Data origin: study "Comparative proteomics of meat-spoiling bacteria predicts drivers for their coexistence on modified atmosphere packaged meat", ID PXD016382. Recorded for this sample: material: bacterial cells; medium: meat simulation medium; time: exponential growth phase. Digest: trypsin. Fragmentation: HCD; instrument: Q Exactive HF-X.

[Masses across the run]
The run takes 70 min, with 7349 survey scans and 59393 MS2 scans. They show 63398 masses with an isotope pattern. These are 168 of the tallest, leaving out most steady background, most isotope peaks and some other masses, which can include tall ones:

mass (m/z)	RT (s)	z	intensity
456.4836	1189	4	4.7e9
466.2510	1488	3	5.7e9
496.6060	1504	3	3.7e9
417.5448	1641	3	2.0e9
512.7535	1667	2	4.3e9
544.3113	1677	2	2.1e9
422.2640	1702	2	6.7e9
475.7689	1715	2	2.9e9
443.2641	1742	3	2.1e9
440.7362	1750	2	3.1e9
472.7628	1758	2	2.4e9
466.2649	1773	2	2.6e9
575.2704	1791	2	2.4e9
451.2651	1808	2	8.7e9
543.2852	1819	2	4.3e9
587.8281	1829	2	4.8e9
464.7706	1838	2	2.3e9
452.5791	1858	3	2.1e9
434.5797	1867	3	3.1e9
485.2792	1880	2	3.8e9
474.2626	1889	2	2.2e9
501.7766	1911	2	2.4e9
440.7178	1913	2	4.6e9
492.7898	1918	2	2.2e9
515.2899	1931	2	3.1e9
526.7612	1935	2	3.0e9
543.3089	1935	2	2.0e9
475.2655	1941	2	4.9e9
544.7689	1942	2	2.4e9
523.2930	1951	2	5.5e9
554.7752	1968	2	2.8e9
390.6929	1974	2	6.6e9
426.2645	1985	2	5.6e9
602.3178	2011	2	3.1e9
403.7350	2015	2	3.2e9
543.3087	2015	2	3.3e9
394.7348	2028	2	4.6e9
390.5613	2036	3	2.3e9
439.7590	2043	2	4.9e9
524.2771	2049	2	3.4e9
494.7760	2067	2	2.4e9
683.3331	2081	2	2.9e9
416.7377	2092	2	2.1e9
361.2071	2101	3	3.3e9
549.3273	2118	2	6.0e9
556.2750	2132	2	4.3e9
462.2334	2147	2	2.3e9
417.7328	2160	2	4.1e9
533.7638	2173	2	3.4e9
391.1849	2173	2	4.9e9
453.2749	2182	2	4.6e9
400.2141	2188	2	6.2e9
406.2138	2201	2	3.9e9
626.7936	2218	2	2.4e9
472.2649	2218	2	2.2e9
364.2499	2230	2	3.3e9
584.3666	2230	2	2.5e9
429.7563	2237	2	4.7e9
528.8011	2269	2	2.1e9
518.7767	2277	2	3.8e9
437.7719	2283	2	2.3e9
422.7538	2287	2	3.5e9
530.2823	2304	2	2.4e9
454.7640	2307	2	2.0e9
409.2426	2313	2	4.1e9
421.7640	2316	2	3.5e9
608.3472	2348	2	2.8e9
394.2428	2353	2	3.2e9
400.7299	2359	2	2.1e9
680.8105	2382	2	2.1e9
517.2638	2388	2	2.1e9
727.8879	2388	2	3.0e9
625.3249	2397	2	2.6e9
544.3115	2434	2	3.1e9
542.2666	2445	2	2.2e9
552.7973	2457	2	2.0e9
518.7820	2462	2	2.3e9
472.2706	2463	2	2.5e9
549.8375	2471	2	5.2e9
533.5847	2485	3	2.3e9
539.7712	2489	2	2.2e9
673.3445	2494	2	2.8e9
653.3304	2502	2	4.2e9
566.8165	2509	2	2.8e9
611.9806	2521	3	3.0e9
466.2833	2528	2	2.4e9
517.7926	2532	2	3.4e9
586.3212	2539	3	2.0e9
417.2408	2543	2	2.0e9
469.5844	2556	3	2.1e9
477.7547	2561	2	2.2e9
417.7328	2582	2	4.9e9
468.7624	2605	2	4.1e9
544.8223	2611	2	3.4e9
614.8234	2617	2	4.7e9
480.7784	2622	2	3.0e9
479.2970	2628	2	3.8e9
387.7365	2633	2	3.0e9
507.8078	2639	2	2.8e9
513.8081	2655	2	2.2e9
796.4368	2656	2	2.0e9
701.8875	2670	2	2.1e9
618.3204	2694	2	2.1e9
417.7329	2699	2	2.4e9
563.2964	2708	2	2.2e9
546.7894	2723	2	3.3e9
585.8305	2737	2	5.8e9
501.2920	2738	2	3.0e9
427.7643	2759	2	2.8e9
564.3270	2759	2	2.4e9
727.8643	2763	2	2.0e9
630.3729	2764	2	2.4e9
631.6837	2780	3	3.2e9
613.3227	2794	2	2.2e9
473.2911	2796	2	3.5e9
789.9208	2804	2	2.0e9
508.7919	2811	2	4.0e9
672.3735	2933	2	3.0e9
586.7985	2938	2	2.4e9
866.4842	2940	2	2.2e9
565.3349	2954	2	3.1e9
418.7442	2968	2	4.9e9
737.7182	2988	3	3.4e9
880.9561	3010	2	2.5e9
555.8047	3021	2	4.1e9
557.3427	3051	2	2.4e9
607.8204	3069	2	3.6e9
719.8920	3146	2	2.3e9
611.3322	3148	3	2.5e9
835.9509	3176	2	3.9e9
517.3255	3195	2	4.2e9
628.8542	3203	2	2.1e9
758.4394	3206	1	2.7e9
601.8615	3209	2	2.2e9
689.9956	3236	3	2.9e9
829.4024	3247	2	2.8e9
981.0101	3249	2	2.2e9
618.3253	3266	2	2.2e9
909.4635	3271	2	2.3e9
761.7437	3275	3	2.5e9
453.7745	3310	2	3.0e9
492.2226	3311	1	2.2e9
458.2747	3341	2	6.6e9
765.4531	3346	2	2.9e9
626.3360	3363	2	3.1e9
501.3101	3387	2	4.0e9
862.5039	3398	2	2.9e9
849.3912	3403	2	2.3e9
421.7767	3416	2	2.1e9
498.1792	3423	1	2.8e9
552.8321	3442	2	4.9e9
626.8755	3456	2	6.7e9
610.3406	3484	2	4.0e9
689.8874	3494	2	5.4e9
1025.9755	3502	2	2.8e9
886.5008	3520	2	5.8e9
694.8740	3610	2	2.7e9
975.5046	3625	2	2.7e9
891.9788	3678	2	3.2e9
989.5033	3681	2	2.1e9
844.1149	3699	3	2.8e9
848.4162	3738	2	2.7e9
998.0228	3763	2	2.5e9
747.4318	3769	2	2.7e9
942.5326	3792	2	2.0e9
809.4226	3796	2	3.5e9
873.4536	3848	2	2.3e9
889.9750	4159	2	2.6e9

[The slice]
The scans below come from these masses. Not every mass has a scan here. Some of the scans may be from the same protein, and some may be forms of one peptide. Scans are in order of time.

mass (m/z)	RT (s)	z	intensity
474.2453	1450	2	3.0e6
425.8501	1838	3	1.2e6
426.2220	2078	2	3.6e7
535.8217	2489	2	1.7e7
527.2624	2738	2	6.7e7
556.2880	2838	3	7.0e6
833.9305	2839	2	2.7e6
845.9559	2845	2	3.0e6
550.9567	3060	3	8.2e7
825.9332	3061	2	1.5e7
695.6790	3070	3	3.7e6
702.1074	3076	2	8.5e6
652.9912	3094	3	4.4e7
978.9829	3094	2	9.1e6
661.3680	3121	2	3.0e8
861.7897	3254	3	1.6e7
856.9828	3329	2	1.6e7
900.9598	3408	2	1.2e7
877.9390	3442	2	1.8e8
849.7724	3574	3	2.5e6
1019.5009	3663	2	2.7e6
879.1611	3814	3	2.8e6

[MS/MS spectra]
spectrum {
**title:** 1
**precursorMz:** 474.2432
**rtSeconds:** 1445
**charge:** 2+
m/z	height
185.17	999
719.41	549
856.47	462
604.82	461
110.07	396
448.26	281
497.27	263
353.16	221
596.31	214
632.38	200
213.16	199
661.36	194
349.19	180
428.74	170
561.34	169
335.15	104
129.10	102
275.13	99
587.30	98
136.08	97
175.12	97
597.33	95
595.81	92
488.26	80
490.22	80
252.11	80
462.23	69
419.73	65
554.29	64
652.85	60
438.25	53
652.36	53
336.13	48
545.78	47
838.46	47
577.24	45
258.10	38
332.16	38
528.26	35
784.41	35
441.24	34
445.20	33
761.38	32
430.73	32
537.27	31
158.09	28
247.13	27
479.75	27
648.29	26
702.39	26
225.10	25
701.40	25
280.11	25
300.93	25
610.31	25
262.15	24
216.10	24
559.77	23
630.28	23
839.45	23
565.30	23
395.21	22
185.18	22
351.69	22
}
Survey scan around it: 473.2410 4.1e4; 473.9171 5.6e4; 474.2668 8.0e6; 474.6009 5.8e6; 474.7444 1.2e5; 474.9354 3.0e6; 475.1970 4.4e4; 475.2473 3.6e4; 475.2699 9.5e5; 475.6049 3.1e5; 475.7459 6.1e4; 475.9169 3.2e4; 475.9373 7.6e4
Peptide call: SVEETSAPK, very weak
From: Nucleotide modification associated domain-containing protein (BTBSAS_200035, A0A2X0QWD6, Brochothrix thermosphacta), if the peptide is right
Peak identities: y7 = 761.38; y8(2+) = 430.73; b4 = 445.20

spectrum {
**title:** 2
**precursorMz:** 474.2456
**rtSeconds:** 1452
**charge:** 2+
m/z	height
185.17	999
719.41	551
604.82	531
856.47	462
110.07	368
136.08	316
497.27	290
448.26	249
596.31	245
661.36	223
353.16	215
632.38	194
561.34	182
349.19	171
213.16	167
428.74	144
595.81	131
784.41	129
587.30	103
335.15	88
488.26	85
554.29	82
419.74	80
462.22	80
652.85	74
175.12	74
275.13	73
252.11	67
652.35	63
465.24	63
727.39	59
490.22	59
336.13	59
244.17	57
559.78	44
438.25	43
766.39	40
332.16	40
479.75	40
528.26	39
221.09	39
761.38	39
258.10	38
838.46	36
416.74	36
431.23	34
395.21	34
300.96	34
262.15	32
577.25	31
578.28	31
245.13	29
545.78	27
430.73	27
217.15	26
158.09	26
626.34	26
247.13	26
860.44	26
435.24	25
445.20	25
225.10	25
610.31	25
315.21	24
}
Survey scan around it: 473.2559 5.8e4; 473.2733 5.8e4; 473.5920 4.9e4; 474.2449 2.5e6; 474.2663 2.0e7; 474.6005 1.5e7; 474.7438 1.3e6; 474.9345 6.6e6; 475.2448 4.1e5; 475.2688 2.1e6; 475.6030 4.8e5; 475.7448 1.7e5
Peptide call: SVEETSAPK, very weak
From: Nucleotide modification associated domain-containing protein (BTBSAS_200035, A0A2X0QWD6, Brochothrix thermosphacta), if the peptide is right
Peak identities: y2 = 244.17; y3 = 315.21; y7 = 761.38; y8 = 860.44; y8(2+) = 430.73; b4 = 445.20; p-H2O(2+) = 465.24
Probable second peptide in the scan: VITNHHSAIVSSR [z=3] - y1 = 175.12; b2 = 213.16; y2 = 262.15; y3 = 349.19; y4 = 448.26; y5 = 561.34; y6 = 632.38; y7 = 719.41; y8 = 856.47

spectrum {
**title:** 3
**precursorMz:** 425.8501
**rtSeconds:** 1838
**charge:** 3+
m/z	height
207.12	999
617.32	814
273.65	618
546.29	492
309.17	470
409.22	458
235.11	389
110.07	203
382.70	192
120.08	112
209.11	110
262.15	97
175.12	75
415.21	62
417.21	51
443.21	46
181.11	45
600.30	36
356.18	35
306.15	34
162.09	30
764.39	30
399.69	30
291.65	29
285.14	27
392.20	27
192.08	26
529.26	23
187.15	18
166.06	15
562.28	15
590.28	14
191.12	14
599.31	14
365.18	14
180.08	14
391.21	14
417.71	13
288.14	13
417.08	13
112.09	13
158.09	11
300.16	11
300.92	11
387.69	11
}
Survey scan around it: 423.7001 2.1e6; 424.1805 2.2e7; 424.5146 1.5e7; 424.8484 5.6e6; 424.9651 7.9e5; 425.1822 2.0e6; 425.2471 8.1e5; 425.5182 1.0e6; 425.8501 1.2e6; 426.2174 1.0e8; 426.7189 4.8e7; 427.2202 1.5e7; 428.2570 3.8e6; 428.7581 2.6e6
Peptide call: none found

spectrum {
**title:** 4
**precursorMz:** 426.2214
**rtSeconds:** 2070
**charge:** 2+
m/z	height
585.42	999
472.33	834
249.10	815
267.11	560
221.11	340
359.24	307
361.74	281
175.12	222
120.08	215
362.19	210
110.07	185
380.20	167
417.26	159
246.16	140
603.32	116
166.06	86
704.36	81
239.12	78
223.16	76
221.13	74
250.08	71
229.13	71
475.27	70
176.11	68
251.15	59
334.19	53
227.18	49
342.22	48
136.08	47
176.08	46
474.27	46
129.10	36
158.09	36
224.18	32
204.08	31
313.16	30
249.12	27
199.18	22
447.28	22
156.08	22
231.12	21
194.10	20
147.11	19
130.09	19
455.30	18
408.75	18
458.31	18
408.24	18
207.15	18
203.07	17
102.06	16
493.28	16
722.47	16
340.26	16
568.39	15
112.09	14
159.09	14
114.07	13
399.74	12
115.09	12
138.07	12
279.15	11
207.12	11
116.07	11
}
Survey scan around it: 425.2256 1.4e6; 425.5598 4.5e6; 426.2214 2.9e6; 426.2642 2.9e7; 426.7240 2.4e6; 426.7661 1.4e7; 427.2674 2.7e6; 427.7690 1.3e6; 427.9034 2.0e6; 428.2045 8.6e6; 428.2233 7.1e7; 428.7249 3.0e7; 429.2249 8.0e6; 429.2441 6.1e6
Peptide call: FTEDALR, strong
From: CCA-adding enzyme (cca, A0ABM9V190)
Peak identities: y1 = 175.12; y3 = 359.24; y4 = 474.27; y5 = 603.32; y6 = 704.36; b2 = 249.12; y1-NH3 = 158.09; y3-NH3 = 342.22; b2-H2O = 231.12; a2 = 221.13; imm. E = 102.06; imm. R-NH3 = 112.09; imm. F = 120.08
Probable second peptide in the scan: EHILLAR [z=2] - y2 = 246.16; b2 = 267.11; b3 = 380.20; y4 = 472.33; b4 = 493.28; y5 = 585.42; y6 = 722.47

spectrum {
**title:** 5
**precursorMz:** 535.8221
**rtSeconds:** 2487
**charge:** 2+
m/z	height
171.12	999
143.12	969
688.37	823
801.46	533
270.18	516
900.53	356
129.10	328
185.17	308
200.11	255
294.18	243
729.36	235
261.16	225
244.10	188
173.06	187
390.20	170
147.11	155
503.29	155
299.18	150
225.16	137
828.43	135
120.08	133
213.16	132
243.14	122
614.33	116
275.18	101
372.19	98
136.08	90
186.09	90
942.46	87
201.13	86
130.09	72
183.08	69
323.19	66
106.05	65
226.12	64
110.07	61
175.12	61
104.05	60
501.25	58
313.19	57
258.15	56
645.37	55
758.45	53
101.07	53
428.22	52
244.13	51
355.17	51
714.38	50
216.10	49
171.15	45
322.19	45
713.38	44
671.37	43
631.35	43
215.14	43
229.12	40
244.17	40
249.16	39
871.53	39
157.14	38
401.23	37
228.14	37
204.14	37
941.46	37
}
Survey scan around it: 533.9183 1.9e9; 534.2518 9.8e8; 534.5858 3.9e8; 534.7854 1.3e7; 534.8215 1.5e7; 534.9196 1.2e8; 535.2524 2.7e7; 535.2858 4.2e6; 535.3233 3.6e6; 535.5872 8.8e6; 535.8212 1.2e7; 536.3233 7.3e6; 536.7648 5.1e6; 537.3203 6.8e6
Peptide call: AVVLGQLENK, very strong
From: CCA-adding enzyme (cca, A0ABM9V190)
Peak identities: y1 = 147.11; y2 = 261.16; y3 = 390.20; y4 = 503.29; y5 = 631.35; y6 = 688.37; y7 = 801.46; y7(2+) = 401.23; y8 = 900.53; b2 = 171.12; b3 = 270.18; y1-H2O = 129.10; y1-NH3 = 130.09; y2-NH3 = 244.13; y3-H2O = 372.19; a2 = 143.12; int VL-CO = 185.17; int GQ = 186.09; int VL = 213.16; int LE-CO = 215.14; int EN-CO = 216.10; int LE = 243.14; int EN = 244.10; int LGQ = 299.18; int GQLE = 428.22; imm. Q = 101.07

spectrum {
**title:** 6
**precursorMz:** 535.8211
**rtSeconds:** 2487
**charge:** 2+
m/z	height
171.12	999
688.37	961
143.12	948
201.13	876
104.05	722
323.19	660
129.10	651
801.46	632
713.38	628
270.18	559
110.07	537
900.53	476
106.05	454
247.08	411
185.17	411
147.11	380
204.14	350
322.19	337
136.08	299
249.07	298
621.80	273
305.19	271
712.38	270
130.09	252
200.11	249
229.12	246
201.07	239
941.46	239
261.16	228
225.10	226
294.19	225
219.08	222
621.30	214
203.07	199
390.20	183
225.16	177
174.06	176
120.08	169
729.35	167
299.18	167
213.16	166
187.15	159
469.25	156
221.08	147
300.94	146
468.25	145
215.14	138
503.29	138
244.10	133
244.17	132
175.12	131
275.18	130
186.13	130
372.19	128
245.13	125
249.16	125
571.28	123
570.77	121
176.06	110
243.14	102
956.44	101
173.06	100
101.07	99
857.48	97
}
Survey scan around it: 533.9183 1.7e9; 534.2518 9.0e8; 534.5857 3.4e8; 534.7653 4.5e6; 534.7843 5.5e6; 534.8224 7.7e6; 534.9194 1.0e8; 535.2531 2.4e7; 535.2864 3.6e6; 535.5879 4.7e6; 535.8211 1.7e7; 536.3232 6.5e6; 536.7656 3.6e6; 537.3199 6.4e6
The same precursor as scan 5 and at about the same time. Recurring here: that scan's b3, y1, y2, y3, y4, y6, y7 and y8.
Peptide call: AVVLGQLENK, very strong
From: CCA-adding enzyme (cca, A0ABM9V190)
Peak identities: y1 = 147.11; y2 = 261.16; y3 = 390.20; y4 = 503.29; y6 = 688.37; y7 = 801.46; y8 = 900.53; b2 = 171.12; b3 = 270.18; y1-H2O = 129.10; y1-NH3 = 130.09; y3-H2O = 372.19; a2 = 143.12; int LGQ = 299.18; imm. Q = 101.07

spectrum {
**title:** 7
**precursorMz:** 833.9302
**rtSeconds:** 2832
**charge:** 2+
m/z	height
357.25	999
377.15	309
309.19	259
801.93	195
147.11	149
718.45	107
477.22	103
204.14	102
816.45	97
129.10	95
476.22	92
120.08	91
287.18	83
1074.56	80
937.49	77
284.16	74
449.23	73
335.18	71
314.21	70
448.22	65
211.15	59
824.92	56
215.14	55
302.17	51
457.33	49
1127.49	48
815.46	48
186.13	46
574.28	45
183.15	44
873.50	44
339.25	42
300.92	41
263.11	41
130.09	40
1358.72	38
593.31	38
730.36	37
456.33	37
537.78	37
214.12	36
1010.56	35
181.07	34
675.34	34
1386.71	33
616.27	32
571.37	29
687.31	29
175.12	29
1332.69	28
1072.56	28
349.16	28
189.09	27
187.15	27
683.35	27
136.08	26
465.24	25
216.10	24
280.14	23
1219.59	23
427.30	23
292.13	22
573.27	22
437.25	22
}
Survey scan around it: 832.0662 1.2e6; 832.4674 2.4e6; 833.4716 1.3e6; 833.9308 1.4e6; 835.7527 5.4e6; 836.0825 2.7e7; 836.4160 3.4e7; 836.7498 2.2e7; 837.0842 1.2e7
Peptide call: TSLYQHGTLAM[Oxidation]LMGK, very strong
From: Alpha-acetolactate decarboxylase (budA, A0A9Q3SXX3)
Peak identities: y1 = 147.11; y2 = 204.14; y3 = 335.18; y9 = 937.49; y10 = 1074.56; y10(2+) = 537.78; y12(2+) = 683.35; b2 = 189.09; b3 = 302.17; b4 = 465.24; b5 = 593.31; b6 = 730.36; b10 = 1072.56; b11 = 1219.59; b12 = 1332.69; y1-H2O = 129.10; y1-NH3 = 130.09; y2-H2O = 186.13; y9-CH4SO = 873.50; y10-CH4SO = 1010.56; b3-H2O = 284.16; a4 = 437.25; p-CH4SO(2+) = 801.93; p-H2O(2+) = 824.92; imm. Y = 136.08

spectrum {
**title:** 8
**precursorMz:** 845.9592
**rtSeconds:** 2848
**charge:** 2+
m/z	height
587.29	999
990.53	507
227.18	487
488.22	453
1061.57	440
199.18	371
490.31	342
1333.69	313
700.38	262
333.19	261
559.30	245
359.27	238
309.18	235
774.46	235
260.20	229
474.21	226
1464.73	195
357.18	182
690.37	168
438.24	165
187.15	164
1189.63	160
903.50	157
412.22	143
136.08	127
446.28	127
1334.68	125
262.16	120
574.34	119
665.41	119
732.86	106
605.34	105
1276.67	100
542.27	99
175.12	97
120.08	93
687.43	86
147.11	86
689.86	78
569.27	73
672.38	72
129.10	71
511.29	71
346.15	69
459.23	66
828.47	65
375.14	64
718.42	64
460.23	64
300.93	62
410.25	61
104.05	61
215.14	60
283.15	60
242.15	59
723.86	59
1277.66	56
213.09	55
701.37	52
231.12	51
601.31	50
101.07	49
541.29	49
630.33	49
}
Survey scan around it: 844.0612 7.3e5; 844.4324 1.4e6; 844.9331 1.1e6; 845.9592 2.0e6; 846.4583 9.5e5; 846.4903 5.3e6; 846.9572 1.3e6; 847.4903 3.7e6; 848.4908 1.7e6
Peptide call: ILMGSQASESLQIASR, strong
From: CCA-adding enzyme (cca, A0ABM9V190)
Peak identities: y1 = 175.12; y2 = 262.16; y3 = 333.19; y4 = 446.28; y5 = 574.34; y6 = 687.43; y7 = 774.46; y8 = 903.50; y9 = 990.53; y10 = 1061.57; y11 = 1189.63; y12 = 1276.67; y13 = 1333.69; y14 = 1464.73; y14(2+) = 732.86; b2 = 227.18; b6 = 630.33; b7 = 701.37; y14-H2O(2+) = 723.86; a2 = 199.18; imm. Q = 101.07; imm. M = 104.05

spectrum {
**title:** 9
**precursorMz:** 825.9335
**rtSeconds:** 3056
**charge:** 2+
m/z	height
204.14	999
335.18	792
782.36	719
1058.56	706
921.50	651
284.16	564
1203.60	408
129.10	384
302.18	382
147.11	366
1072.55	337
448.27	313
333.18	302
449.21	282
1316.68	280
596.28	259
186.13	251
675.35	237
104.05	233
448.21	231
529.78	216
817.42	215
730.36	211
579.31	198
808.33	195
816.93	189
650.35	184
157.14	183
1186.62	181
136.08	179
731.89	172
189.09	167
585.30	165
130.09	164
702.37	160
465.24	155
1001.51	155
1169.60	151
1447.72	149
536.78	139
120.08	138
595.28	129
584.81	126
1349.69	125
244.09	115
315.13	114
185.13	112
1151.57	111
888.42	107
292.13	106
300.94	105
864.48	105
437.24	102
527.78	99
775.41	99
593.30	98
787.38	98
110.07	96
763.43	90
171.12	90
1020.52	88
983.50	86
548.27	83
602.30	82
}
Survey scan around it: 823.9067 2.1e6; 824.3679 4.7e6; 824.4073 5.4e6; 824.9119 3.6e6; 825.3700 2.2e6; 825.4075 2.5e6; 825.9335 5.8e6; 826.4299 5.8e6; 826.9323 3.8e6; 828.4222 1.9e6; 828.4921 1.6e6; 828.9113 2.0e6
Relative to scan 7, this peptide measures about 15.99 Da lighter. Shared peaks include that scan's b3, b4, b5, b6, b10, y1, y2 and y3. Shifted by that mass, divided by the ion's charge: scan 7's b11 to 1203.60, b12 to 1316.68, y9 to 921.50, y10 to 1058.56, y10(2+) to 529.78.
Peptide call: TSLYQHGTLAMLMGK, very strong
From: Alpha-acetolactate decarboxylase (budA, A0A9Q3SXX3)
Peak identities: y1 = 147.11; y2 = 204.14; y3 = 335.18; y4 = 448.27; y5 = 579.31; y6 = 650.35; y7 = 763.43; y8 = 864.48; y9 = 921.50; y10 = 1058.56; y10(2+) = 529.78; y11 = 1186.62; y12 = 1349.69; y12(2+) = 675.35; y13(2+) = 731.89; y14(2+) = 775.41; b2 = 189.09; b3 = 302.18; b4 = 465.24; b5 = 593.30; b6 = 730.36; b7 = 787.38; b9 = 1001.51; b10 = 1072.55; b10(2+) = 536.78; b11 = 1203.60; b11(2+) = 602.30; b12 = 1316.68; b13 = 1447.72; y1-H2O = 129.10; y1-NH3 = 130.09; y2-H2O = 186.13; y11-NH3 = 1169.60; y11-H2O(2+) = 584.81; y11-NH3(2+) = 585.30; b3-H2O = 284.16; b9-H2O = 983.50; b10-H2O(2+) = 527.78; a4 = 437.24; a6 = 702.37; p-H2O(2+) = 816.93; p-NH3(2+) = 817.42; int LA-CO = 157.14; int LA = 185.13; int YQ = 292.13; imm. M = 104.05; imm. H = 110.07; imm. Y = 136.08

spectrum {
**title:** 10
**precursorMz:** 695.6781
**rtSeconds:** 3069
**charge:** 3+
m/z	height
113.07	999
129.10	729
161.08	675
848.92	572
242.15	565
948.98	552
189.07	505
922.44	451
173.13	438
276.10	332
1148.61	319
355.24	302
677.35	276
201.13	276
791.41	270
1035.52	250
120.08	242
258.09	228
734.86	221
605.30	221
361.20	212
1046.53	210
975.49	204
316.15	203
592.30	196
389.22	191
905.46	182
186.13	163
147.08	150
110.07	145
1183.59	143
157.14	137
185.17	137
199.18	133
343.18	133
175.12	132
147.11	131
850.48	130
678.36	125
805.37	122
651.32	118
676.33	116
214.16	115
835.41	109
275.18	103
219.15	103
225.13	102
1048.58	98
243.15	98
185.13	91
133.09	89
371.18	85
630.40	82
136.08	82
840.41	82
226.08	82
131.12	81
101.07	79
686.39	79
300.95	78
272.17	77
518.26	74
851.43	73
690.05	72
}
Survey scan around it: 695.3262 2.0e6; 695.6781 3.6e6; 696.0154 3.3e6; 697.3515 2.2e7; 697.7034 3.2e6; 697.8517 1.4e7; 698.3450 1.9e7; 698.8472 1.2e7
Peptide call: GMSLDIDGLHAGIEASEGGKQ, very strong
From: Alpha-acetolactate decarboxylase (budA, A0A9Q3SXX3)
Peak identities: y1 = 147.08; y2 = 275.18; y4 = 389.22; y5 = 518.26; y6 = 605.30; y7 = 676.33; y8 = 805.37; y10 = 975.49; y11 = 1046.53; y12 = 1183.59; y12(2+) = 592.30; y14(2+) = 677.35; y15(2+) = 734.86; y16(2+) = 791.41; y17(2+) = 848.92; y18(2+) = 905.46; y19(2+) = 948.98; b2 = 189.07; b3 = 276.10; y17-NH3(2+) = 840.41; b3-H2O = 258.09; b4-H2O = 371.18; a2 = 161.08; int SL-CO = 173.13; int GK = 186.13; int SL = 201.13; int GGK = 243.15; int SLD = 316.15; imm. Q = 101.07; imm. H = 110.07
Probable second peptide in the scan: IQLISTEGEFPR [z=2] - y1 = 175.12; b2 = 242.15; b3 = 355.24; y8 = 922.44; y9 = 1035.52; y10 = 1148.61

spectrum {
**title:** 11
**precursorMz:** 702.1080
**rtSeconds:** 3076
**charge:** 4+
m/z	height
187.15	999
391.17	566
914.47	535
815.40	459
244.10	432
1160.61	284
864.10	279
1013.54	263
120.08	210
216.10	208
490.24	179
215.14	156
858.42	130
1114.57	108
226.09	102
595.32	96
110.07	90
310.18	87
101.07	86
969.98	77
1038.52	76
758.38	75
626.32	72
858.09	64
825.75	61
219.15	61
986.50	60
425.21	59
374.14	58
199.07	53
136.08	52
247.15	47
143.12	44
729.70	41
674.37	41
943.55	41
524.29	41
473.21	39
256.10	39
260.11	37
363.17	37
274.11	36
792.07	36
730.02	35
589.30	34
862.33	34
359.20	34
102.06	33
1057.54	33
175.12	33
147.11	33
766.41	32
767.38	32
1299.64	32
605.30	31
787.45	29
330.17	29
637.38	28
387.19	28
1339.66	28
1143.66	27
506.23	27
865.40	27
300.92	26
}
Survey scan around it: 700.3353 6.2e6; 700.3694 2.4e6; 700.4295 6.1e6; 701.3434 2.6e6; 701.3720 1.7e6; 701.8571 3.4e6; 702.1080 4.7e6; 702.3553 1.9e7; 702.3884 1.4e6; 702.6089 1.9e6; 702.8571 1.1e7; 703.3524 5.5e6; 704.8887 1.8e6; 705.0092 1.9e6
Peptide call: TIDTGIQHGTVMALDHGAGYEITTFR selected as M+1, very strong
From: CCA-adding enzyme (cca, A0ABM9V190)
Peak identities: y1 = 175.12; y4 = 524.29; y5 = 637.38; y6 = 766.41; y8 = 986.50; y9 = 1057.54; y10 = 1114.57; y11(2+) = 626.32; y18(2+) = 969.98; y19(2+) = 1038.52; y22(3+) = 792.07; y23(3+) = 825.75; y24(3+) = 864.10; b2 = 215.14; b3 = 330.17; y14-NH3(2+) = 767.38; a2 = 187.15; int DTG-H2O = 256.10; int DTG = 274.11; int IDTG = 387.19; imm. Q = 101.07; imm. E = 102.06; imm. H = 110.07; imm. F = 120.08; imm. Y = 136.08

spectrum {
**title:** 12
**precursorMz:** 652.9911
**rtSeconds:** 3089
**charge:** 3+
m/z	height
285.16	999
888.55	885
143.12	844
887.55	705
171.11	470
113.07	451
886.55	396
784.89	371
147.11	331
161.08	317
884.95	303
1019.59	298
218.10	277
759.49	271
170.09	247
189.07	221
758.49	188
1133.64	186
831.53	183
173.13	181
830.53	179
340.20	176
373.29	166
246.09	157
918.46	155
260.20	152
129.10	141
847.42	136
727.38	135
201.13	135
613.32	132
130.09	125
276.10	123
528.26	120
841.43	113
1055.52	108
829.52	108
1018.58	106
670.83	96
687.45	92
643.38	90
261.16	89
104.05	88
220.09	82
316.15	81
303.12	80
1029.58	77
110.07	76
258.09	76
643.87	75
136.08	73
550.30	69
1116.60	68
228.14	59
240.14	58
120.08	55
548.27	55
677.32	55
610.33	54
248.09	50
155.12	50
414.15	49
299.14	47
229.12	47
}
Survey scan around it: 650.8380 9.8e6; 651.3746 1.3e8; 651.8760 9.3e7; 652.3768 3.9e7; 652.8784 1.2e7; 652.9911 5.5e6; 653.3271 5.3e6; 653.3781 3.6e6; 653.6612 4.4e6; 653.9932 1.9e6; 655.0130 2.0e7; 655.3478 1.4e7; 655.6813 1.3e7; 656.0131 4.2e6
Relative to scan 10, the neutral mass is about 128.06 Da lighter. Recurring here: scan 10's b2 and b3. Shifted by that mass: that scan's y2 to 147.11 (y1 here), y4 to 261.16 (y3 here), y7 to 548.27 (y6 here), y8 to 677.32 (y7 here), y10 to 847.42 (y9 here).
Peptide call: GMSLDIDGLHAGIEASEGGK, moderate; else GMSLDLDGLHAGIEASEGGK, very weak
From: Alpha-acetolactate decarboxylase (budA, A0A9Q3SXX3)
Peak identities (first sequence): y1 = 147.11; y3 = 261.16; y6 = 548.27; y7 = 677.32; y9 = 847.42; y10 = 918.46; y11 = 1055.52; y11(2+) = 528.26; y13(2+) = 613.32; y14(2+) = 670.83; y15(2+) = 727.38; y16(2+) = 784.89; y17(2+) = 841.43; y18(2+) = 884.95; b2 = 189.07; b3 = 276.10; y1-H2O = 129.10; y1-NH3 = 130.09; b3-H2O = 258.09; a2 = 161.08; int SLD = 316.15; imm. M = 104.05; imm. H = 110.07

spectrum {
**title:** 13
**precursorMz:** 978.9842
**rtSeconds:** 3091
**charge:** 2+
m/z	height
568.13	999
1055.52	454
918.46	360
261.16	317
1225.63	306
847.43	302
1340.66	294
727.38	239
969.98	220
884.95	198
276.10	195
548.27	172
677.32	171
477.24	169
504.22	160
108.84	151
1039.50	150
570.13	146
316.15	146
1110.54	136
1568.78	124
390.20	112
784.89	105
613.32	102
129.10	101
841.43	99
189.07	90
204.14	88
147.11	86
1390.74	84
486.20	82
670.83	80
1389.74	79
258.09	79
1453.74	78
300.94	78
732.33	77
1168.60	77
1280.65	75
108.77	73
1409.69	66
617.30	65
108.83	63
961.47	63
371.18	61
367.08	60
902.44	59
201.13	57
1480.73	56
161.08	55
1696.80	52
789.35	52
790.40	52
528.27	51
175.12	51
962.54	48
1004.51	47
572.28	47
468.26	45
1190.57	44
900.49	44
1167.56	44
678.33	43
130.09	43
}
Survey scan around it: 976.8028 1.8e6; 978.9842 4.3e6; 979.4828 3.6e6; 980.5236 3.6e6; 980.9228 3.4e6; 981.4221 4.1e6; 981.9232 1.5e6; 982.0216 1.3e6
Compared with scan 10, this peptide measures about 128.06 Da lighter. The peaks in common include scan 10's b2 and b3. Shifted by that mass: scan 10's y2 to 147.11 (y1 here), y4 to 261.16 (y3 here), y5 to 390.20 (y4 here), y6 to 477.24 (y5 here), y7 to 548.27 (y6 here).
Peptide call: GMSLDIDGLHAGIEASEGGK, moderate; else GMSLDLDGLHAGIEASEGGK, very weak
From: Alpha-acetolactate decarboxylase (budA, A0A9Q3SXX3)
Peak identities (first sequence): y1 = 147.11; y2 = 204.14; y3 = 261.16; y4 = 390.20; y5 = 477.24; y6 = 548.27; y7 = 677.32; y8 = 790.40; y9 = 847.43; y10 = 918.46; y11 = 1055.52; y11(2+) = 528.27; y12 = 1168.60; y13 = 1225.63; y13(2+) = 613.32; y14 = 1340.66; y14(2+) = 670.83; y15 = 1453.74; y15(2+) = 727.38; y16 = 1568.78; y16(2+) = 784.89; y17(2+) = 841.43; y18(2+) = 884.95; b2 = 189.07; b3 = 276.10; b5 = 504.22; b6 = 617.30; b7 = 732.33; b8 = 789.35; b9 = 902.44; b10 = 1039.50; b11 = 1110.54; b12 = 1167.56; b13 = 1280.65; b14 = 1409.69; b15 = 1480.73; b17 = 1696.80; y1-H2O = 129.10; y1-NH3 = 130.09; b3-H2O = 258.09; b4-H2O = 371.18; a2 = 161.08; p-H2O(2+) = 969.98; int SL = 201.13; int SLD = 316.15

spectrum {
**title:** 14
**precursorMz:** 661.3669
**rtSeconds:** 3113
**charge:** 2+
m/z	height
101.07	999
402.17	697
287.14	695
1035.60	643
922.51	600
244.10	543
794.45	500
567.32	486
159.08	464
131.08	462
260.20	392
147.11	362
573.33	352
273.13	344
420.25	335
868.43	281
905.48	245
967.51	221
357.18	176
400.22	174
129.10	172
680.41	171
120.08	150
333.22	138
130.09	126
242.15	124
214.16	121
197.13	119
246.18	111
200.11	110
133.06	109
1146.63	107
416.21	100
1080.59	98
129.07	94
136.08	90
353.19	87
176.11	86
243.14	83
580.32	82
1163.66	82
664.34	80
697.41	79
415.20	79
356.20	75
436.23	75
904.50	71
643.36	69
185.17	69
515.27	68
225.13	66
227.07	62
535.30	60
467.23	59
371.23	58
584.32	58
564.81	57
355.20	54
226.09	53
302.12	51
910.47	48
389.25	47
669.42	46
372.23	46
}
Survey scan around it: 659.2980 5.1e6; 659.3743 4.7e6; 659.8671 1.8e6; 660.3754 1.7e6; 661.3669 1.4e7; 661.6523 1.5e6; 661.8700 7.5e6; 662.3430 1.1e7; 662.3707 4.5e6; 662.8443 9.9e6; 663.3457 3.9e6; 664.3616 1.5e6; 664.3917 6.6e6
Peptide call: SAQLQNIFSSVK, very strong
From: Alpha-acetolactate decarboxylase (budA, A0A9Q3SXX3)
Peak identities: y1 = 147.11; y2 = 246.18; y3 = 333.22; y4 = 420.25; y5 = 567.32; y6 = 680.41; y7 = 794.45; y8 = 922.51; y9 = 1035.60; y10 = 1163.66; b2 = 159.08; b3 = 287.14; b4 = 400.22; y1-H2O = 129.10; y1-NH3 = 130.09; y8-H2O = 904.50; y8-NH3 = 905.48; y10-NH3 = 1146.63; y10-H2O(2+) = 573.33; a2 = 131.08; a4 = 372.23; int AQ = 200.11; int QL-CO = 214.16; int QL = 242.15; int LQN = 356.20; imm. Q = 101.07; imm. F = 120.08
Probable second peptide in the scan: DQIVGFEVSMAK [z=2] - b2 = 244.10; b3 = 357.18; y4 = 436.23; y5 = 535.30; y6 = 664.34; y8 = 868.43; y9 = 967.51; y10 = 1080.59

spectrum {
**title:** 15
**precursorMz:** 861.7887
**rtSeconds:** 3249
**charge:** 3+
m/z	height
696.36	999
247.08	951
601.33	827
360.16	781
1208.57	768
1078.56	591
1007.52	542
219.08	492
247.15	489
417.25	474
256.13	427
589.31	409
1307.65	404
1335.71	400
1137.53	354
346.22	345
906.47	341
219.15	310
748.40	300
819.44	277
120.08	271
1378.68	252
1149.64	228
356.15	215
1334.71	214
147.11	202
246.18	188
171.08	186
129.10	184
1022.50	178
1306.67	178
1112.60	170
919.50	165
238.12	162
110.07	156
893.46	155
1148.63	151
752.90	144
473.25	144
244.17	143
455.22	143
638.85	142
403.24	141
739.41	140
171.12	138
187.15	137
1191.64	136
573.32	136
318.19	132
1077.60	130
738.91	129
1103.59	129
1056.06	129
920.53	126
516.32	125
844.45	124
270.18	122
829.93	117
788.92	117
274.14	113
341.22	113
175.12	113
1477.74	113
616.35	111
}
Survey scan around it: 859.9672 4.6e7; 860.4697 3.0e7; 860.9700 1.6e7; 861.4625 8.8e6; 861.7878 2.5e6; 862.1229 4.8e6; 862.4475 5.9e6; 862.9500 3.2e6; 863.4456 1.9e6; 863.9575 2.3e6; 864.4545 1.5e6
Peptide call: DMLLNKPIHDVDIATSAFPEEVK selected as M+1, very strong
From: CCA-adding enzyme (cca, A0ABM9V190)
Peak identities: y1 = 147.11; y2 = 246.18; y5 = 601.33; y6 = 748.40; y7 = 819.44; y8 = 906.47; y9 = 1007.52; y10 = 1078.56; y11 = 1191.64; y12 = 1306.67; b2 = 247.08; b3 = 360.16; b4 = 473.25; b10(2+) = 589.31; b11(2+) = 638.85; b12(2+) = 696.36; b13(2+) = 752.90; y1-H2O = 129.10; y20-NH3(2+) = 1103.59; a2 = 219.08; int LLN = 341.22; int PEE = 356.15; int PEEV = 455.22; imm. H = 110.07; imm. F = 120.08

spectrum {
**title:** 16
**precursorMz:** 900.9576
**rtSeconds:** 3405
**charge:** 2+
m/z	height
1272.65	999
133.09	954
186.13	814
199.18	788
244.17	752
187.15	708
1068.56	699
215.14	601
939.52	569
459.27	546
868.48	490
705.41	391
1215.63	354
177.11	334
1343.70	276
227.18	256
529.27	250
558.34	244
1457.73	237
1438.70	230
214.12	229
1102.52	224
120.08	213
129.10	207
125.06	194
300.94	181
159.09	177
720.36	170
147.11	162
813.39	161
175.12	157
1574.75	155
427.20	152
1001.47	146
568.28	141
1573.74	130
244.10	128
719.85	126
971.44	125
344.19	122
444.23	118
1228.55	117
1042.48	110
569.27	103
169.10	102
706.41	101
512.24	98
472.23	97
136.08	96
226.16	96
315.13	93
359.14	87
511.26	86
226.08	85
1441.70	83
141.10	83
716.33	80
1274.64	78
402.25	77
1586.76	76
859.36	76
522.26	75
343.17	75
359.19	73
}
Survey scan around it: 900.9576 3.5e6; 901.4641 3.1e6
Peptide call: TLENAGFEAYFVGGAVR, very strong
From: CCA-adding enzyme (cca, A0ABM9V190)
Peak identities: y1 = 175.12; y4 = 402.25; y5 = 459.27; y6 = 558.34; y7 = 705.41; y8 = 868.48; y9 = 939.52; y10 = 1068.56; y11 = 1215.63; y12 = 1272.65; y13 = 1343.70; y14 = 1457.73; b2 = 215.14; b3 = 344.19; b5 = 529.27; y14-H2O(2+) = 720.36; b5-H2O = 511.26; b5-NH3 = 512.24; b6-H2O = 568.28; b6-NH3 = 569.27; b7-NH3 = 716.33; b14-H2O = 1438.70; a2 = 187.15; int VGG = 214.12; int EN-H2O = 226.08; int EN = 244.10; int ENA = 315.13; imm. F = 120.08; imm. Y = 136.08

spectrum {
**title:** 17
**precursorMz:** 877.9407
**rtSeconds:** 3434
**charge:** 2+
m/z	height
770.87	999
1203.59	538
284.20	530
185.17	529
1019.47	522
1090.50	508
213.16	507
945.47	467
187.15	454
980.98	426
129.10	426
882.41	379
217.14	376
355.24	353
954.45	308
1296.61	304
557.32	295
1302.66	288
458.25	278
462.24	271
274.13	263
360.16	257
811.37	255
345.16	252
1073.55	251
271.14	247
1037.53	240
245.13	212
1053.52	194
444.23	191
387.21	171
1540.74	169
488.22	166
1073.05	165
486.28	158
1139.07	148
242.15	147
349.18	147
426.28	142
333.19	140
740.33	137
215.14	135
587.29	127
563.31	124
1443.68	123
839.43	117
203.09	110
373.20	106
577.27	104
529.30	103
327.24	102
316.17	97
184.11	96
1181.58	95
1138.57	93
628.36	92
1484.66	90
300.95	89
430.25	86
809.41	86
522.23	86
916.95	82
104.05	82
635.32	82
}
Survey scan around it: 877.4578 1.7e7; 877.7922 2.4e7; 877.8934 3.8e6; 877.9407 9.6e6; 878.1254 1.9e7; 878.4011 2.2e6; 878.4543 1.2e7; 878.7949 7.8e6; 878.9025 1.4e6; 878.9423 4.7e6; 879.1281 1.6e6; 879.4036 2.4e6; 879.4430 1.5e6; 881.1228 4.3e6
Peptide call: TLPFDQVDFETLSDK, very strong
From: Alpha-acetolactate decarboxylase (budA, A0A9Q3SXX3)
Peak identities: y3 = 349.18; y5 = 563.31; y7 = 839.43; y8 = 954.45; y9 = 1053.52; y10 = 1181.58; y11 = 1296.61; y12 = 1443.68; y13 = 1540.74; y13(2+) = 770.87; b2 = 215.14; y1-H2O = 129.10; a2 = 187.15; a3 = 284.20; int PFD = 360.16; int PFDQ = 488.22; int PFDQV = 587.29

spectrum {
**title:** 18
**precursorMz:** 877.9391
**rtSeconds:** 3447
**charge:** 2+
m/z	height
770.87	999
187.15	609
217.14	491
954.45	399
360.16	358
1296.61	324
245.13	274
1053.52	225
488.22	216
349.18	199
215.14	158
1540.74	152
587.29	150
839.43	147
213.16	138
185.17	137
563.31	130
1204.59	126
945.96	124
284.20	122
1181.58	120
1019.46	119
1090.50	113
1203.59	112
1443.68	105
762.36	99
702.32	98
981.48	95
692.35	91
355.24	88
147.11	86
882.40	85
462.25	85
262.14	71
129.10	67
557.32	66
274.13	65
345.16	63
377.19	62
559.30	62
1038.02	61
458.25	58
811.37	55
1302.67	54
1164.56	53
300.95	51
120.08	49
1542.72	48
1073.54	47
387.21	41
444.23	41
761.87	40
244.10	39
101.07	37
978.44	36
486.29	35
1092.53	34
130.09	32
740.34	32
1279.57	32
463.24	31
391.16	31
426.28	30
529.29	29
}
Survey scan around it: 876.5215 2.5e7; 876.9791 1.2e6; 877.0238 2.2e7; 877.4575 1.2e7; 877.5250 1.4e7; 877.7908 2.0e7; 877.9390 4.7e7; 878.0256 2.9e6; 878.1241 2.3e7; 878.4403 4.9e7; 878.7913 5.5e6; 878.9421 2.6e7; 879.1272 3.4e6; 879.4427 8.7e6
Same precursor as scan 17 and at about the same time. Shared peaks include scan 17's y7, y8, y9, y10, y11, y12, y13 and y13(2+).
Peptide call: TLPFDQVDFETLSDK, very strong
From: Alpha-acetolactate decarboxylase (budA, A0A9Q3SXX3)
Peak identities: y1 = 147.11; y2 = 262.14; y3 = 349.18; y5 = 563.31; y6 = 692.35; y7 = 839.43; y8 = 954.45; y9 = 1053.52; y10 = 1181.58; y11 = 1296.61; y12 = 1443.68; y13 = 1540.74; y13(2+) = 770.87; b2 = 215.14; y1-H2O = 129.10; y1-NH3 = 130.09; y10-NH3 = 1164.56; y13-H2O(2+) = 761.87; y13-NH3(2+) = 762.36; a2 = 187.15; a3 = 284.20; int PF-CO = 217.14; int DQ = 244.10; int PF = 245.13; int PFD = 360.16; int FDQ = 391.16; int PFDQ = 488.22; int PFDQV = 587.29; int PFDQVD = 702.32; imm. Q = 101.07; imm. F = 120.08

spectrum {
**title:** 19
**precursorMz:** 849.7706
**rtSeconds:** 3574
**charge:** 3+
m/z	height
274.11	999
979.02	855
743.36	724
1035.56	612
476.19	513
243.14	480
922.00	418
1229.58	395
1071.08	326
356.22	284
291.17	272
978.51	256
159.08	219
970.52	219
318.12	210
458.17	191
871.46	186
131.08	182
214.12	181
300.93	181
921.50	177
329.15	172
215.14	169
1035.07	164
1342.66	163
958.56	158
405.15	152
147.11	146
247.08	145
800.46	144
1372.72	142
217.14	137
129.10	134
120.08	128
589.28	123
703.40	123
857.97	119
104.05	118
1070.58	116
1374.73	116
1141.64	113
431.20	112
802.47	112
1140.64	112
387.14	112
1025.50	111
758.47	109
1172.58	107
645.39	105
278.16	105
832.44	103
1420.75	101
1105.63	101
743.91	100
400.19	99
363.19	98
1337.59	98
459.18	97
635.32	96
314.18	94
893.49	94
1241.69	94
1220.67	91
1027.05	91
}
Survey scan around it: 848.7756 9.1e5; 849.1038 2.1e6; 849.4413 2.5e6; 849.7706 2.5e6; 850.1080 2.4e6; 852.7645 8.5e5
Peptide call: SADMAINGADLIMTGLVKPGPEMGR selected as M+3, moderate; else SADMAIN[Deamidated]GADLIMTGLVKPGPEMGR selected as M+2, very weak
From: CCA-adding enzyme (cca, A0ABM9V190)
Peak identities (first sequence): y3 = 363.19; y5 = 589.28; y7 = 743.36; y8 = 871.46; y9 = 970.52; y11 = 1140.64; y12 = 1241.69; y13 = 1372.72; y18(2+) = 921.50; y20(2+) = 1035.07; y21(2+) = 1070.58; b2 = 159.08; b3 = 274.11; b4 = 405.15; b5 = 476.19; b12 = 1172.58; b20(2+) = 978.51; b21(2+) = 1027.05; b4-H2O = 387.14; b5-H2O = 458.17; a2 = 131.08; int ADM = 318.12; int DMAI = 431.20; imm. M = 104.05; y18(2+) iso1 = 922.00; b20(2+) iso1 = 979.02; y20(2+) iso1 = 1035.56; y21(2+) iso1 = 1071.08; y11 iso1 = 1141.64

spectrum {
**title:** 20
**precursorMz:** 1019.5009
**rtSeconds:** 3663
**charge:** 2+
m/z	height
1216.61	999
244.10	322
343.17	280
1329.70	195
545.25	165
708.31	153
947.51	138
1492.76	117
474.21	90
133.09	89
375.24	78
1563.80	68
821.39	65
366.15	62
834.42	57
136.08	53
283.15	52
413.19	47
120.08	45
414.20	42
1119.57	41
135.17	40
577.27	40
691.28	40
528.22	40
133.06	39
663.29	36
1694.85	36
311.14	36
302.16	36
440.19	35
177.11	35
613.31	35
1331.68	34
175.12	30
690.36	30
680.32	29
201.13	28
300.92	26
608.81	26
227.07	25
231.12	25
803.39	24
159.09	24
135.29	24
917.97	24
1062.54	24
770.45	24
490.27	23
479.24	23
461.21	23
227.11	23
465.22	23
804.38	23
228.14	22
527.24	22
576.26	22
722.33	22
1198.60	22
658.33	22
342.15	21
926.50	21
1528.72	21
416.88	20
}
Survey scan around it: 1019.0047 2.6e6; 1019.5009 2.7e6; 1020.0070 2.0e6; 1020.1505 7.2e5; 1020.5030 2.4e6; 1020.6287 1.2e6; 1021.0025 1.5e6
Peptide call: DQVMAYLPGDIGTWDLSR selected as M+1, very strong
From: CCA-adding enzyme (cca, A0ABM9V190)
Peak identities: y1 = 175.12; y3 = 375.24; y4 = 490.27; y7 = 834.42; y8 = 947.51; y9 = 1062.54; y10 = 1119.57; y11 = 1216.61; y11(2+) = 608.81; y12 = 1329.70; y13 = 1492.76; y14 = 1563.80; y15 = 1694.85; b2 = 244.10; b3 = 343.17; b4 = 474.21; b5 = 545.25; b6 = 708.31; b7 = 821.39; y11-H2O = 1198.60; b2-NH3 = 227.07; b5-H2O = 527.24; b5-NH3 = 528.22; b7-H2O = 803.39; b7-NH3 = 804.38; a6 = 680.32; int LS = 201.13; int QV = 228.14; int VM = 231.12; int VMA = 302.16; int MAY = 366.15; int VMAY = 465.22; int MAYL = 479.24; imm. Y = 136.08; imm. W = 159.09

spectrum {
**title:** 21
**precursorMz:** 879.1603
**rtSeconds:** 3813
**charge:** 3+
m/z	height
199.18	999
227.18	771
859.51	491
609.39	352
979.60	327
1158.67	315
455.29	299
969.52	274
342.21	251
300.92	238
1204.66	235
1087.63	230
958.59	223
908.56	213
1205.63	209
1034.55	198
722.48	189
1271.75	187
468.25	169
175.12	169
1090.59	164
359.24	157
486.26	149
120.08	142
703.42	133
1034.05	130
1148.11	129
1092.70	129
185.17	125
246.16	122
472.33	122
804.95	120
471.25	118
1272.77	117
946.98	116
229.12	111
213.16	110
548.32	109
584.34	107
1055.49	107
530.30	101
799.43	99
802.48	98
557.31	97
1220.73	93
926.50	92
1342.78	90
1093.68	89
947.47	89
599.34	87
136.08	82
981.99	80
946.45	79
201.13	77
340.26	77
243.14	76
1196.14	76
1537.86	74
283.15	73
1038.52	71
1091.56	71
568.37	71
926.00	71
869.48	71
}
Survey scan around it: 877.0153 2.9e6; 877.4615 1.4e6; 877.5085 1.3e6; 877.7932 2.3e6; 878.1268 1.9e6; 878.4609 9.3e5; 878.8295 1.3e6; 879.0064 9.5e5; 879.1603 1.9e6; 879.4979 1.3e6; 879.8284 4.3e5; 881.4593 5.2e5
Peptide call: IILDLESNQAN[Deamidated]TTQIAWIHLLAR selected as M+1, strong
From: CCA-adding enzyme (cca, A0ABM9V190)
Peak identities: y1 = 175.12; y2 = 246.16; y3 = 359.24; y4 = 472.33; y5 = 609.39; y6 = 722.48; y7 = 908.56; y8 = 979.60; y9 = 1092.70; y10 = 1220.73; y13 = 1537.86; y14(2+) = 804.95; y16(2+) = 926.00; y17(2+) = 969.52; y18(2+) = 1034.05; y19(2+) = 1090.59; y20(2+) = 1148.11; y21(2+) = 1204.66; b2 = 227.18; b3 = 340.26; b4 = 455.29; b5 = 568.37; y21-NH3(2+) = 1196.14; a2 = 199.18; int LD-CO = 201.13; int LD = 229.12; int LE = 243.14; int ILD = 342.21; int LDLE = 471.25; y16(2+) iso1 = 926.50; y18(2+) iso1 = 1034.55

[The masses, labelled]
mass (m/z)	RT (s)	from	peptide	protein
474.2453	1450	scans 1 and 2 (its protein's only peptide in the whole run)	SVEETSAPK (only a guess)	Nucleotide modification associated domain-containing protein (A0A2X0QWD6), if the peptide is right (rests on one peptide)
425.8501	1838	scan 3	unknown	-
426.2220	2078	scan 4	FTEDALR	cca
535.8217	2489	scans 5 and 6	AVVLGQLENK	cca
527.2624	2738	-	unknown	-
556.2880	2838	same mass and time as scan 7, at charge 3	TSLYQHGTLAM[Oxidation]LMGK	budA
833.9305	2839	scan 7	TSLYQHGTLAM[Oxidation]LMGK	budA
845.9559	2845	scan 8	ILMGSQASESLQIASR	cca
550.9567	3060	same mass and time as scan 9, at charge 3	TSLYQHGTLAMLMGK	budA
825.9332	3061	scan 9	TSLYQHGTLAMLMGK	budA
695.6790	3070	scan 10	GMSLDIDGLHAGIEASEGGKQ	budA
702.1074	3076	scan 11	TIDTGIQHGTVMALDHGAGYEITTFR selected as M+1	cca
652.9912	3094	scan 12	GMSLDIDGLHAGIEASEGGK (I or L uncertain)	budA
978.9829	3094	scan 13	GMSLDIDGLHAGIEASEGGK (I or L uncertain)	budA
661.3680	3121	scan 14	SAQLQNIFSSVK	budA
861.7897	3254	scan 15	DMLLNKPIHDVDIATSAFPEEVK selected as M+1	cca
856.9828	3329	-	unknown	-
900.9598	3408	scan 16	TLENAGFEAYFVGGAVR	cca
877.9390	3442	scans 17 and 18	TLPFDQVDFETLSDK	budA
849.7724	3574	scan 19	SADMAINGADLIMTGLVKPGPEMGR selected as M+3 (uncertain)	cca
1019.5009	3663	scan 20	DQVMAYLPGDIGTWDLSR selected as M+1	cca
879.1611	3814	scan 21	IILDLESNQAN[Deamidated]TTQIAWIHLLAR selected as M+1	cca

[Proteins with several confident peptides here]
- Scans 4, 5, 6, 8, 11, 15, 16, 19, 20 and 21: 9 peptides of CCA-adding enzyme (cca, A0ABM9V190). These scans cover residues 19-58, 64-89, 156-162, 207-263, 345-369 and 377-386 of its 403 residues.
- Scans 7, 9, 10, 12, 13, 14, 17 and 18: 5 peptides of Alpha-acetolactate decarboxylase (budA, A0A9Q3SXX3). These scans cover residues 2-16, 84-98, 101-112 and 217-237 of its 237 residues.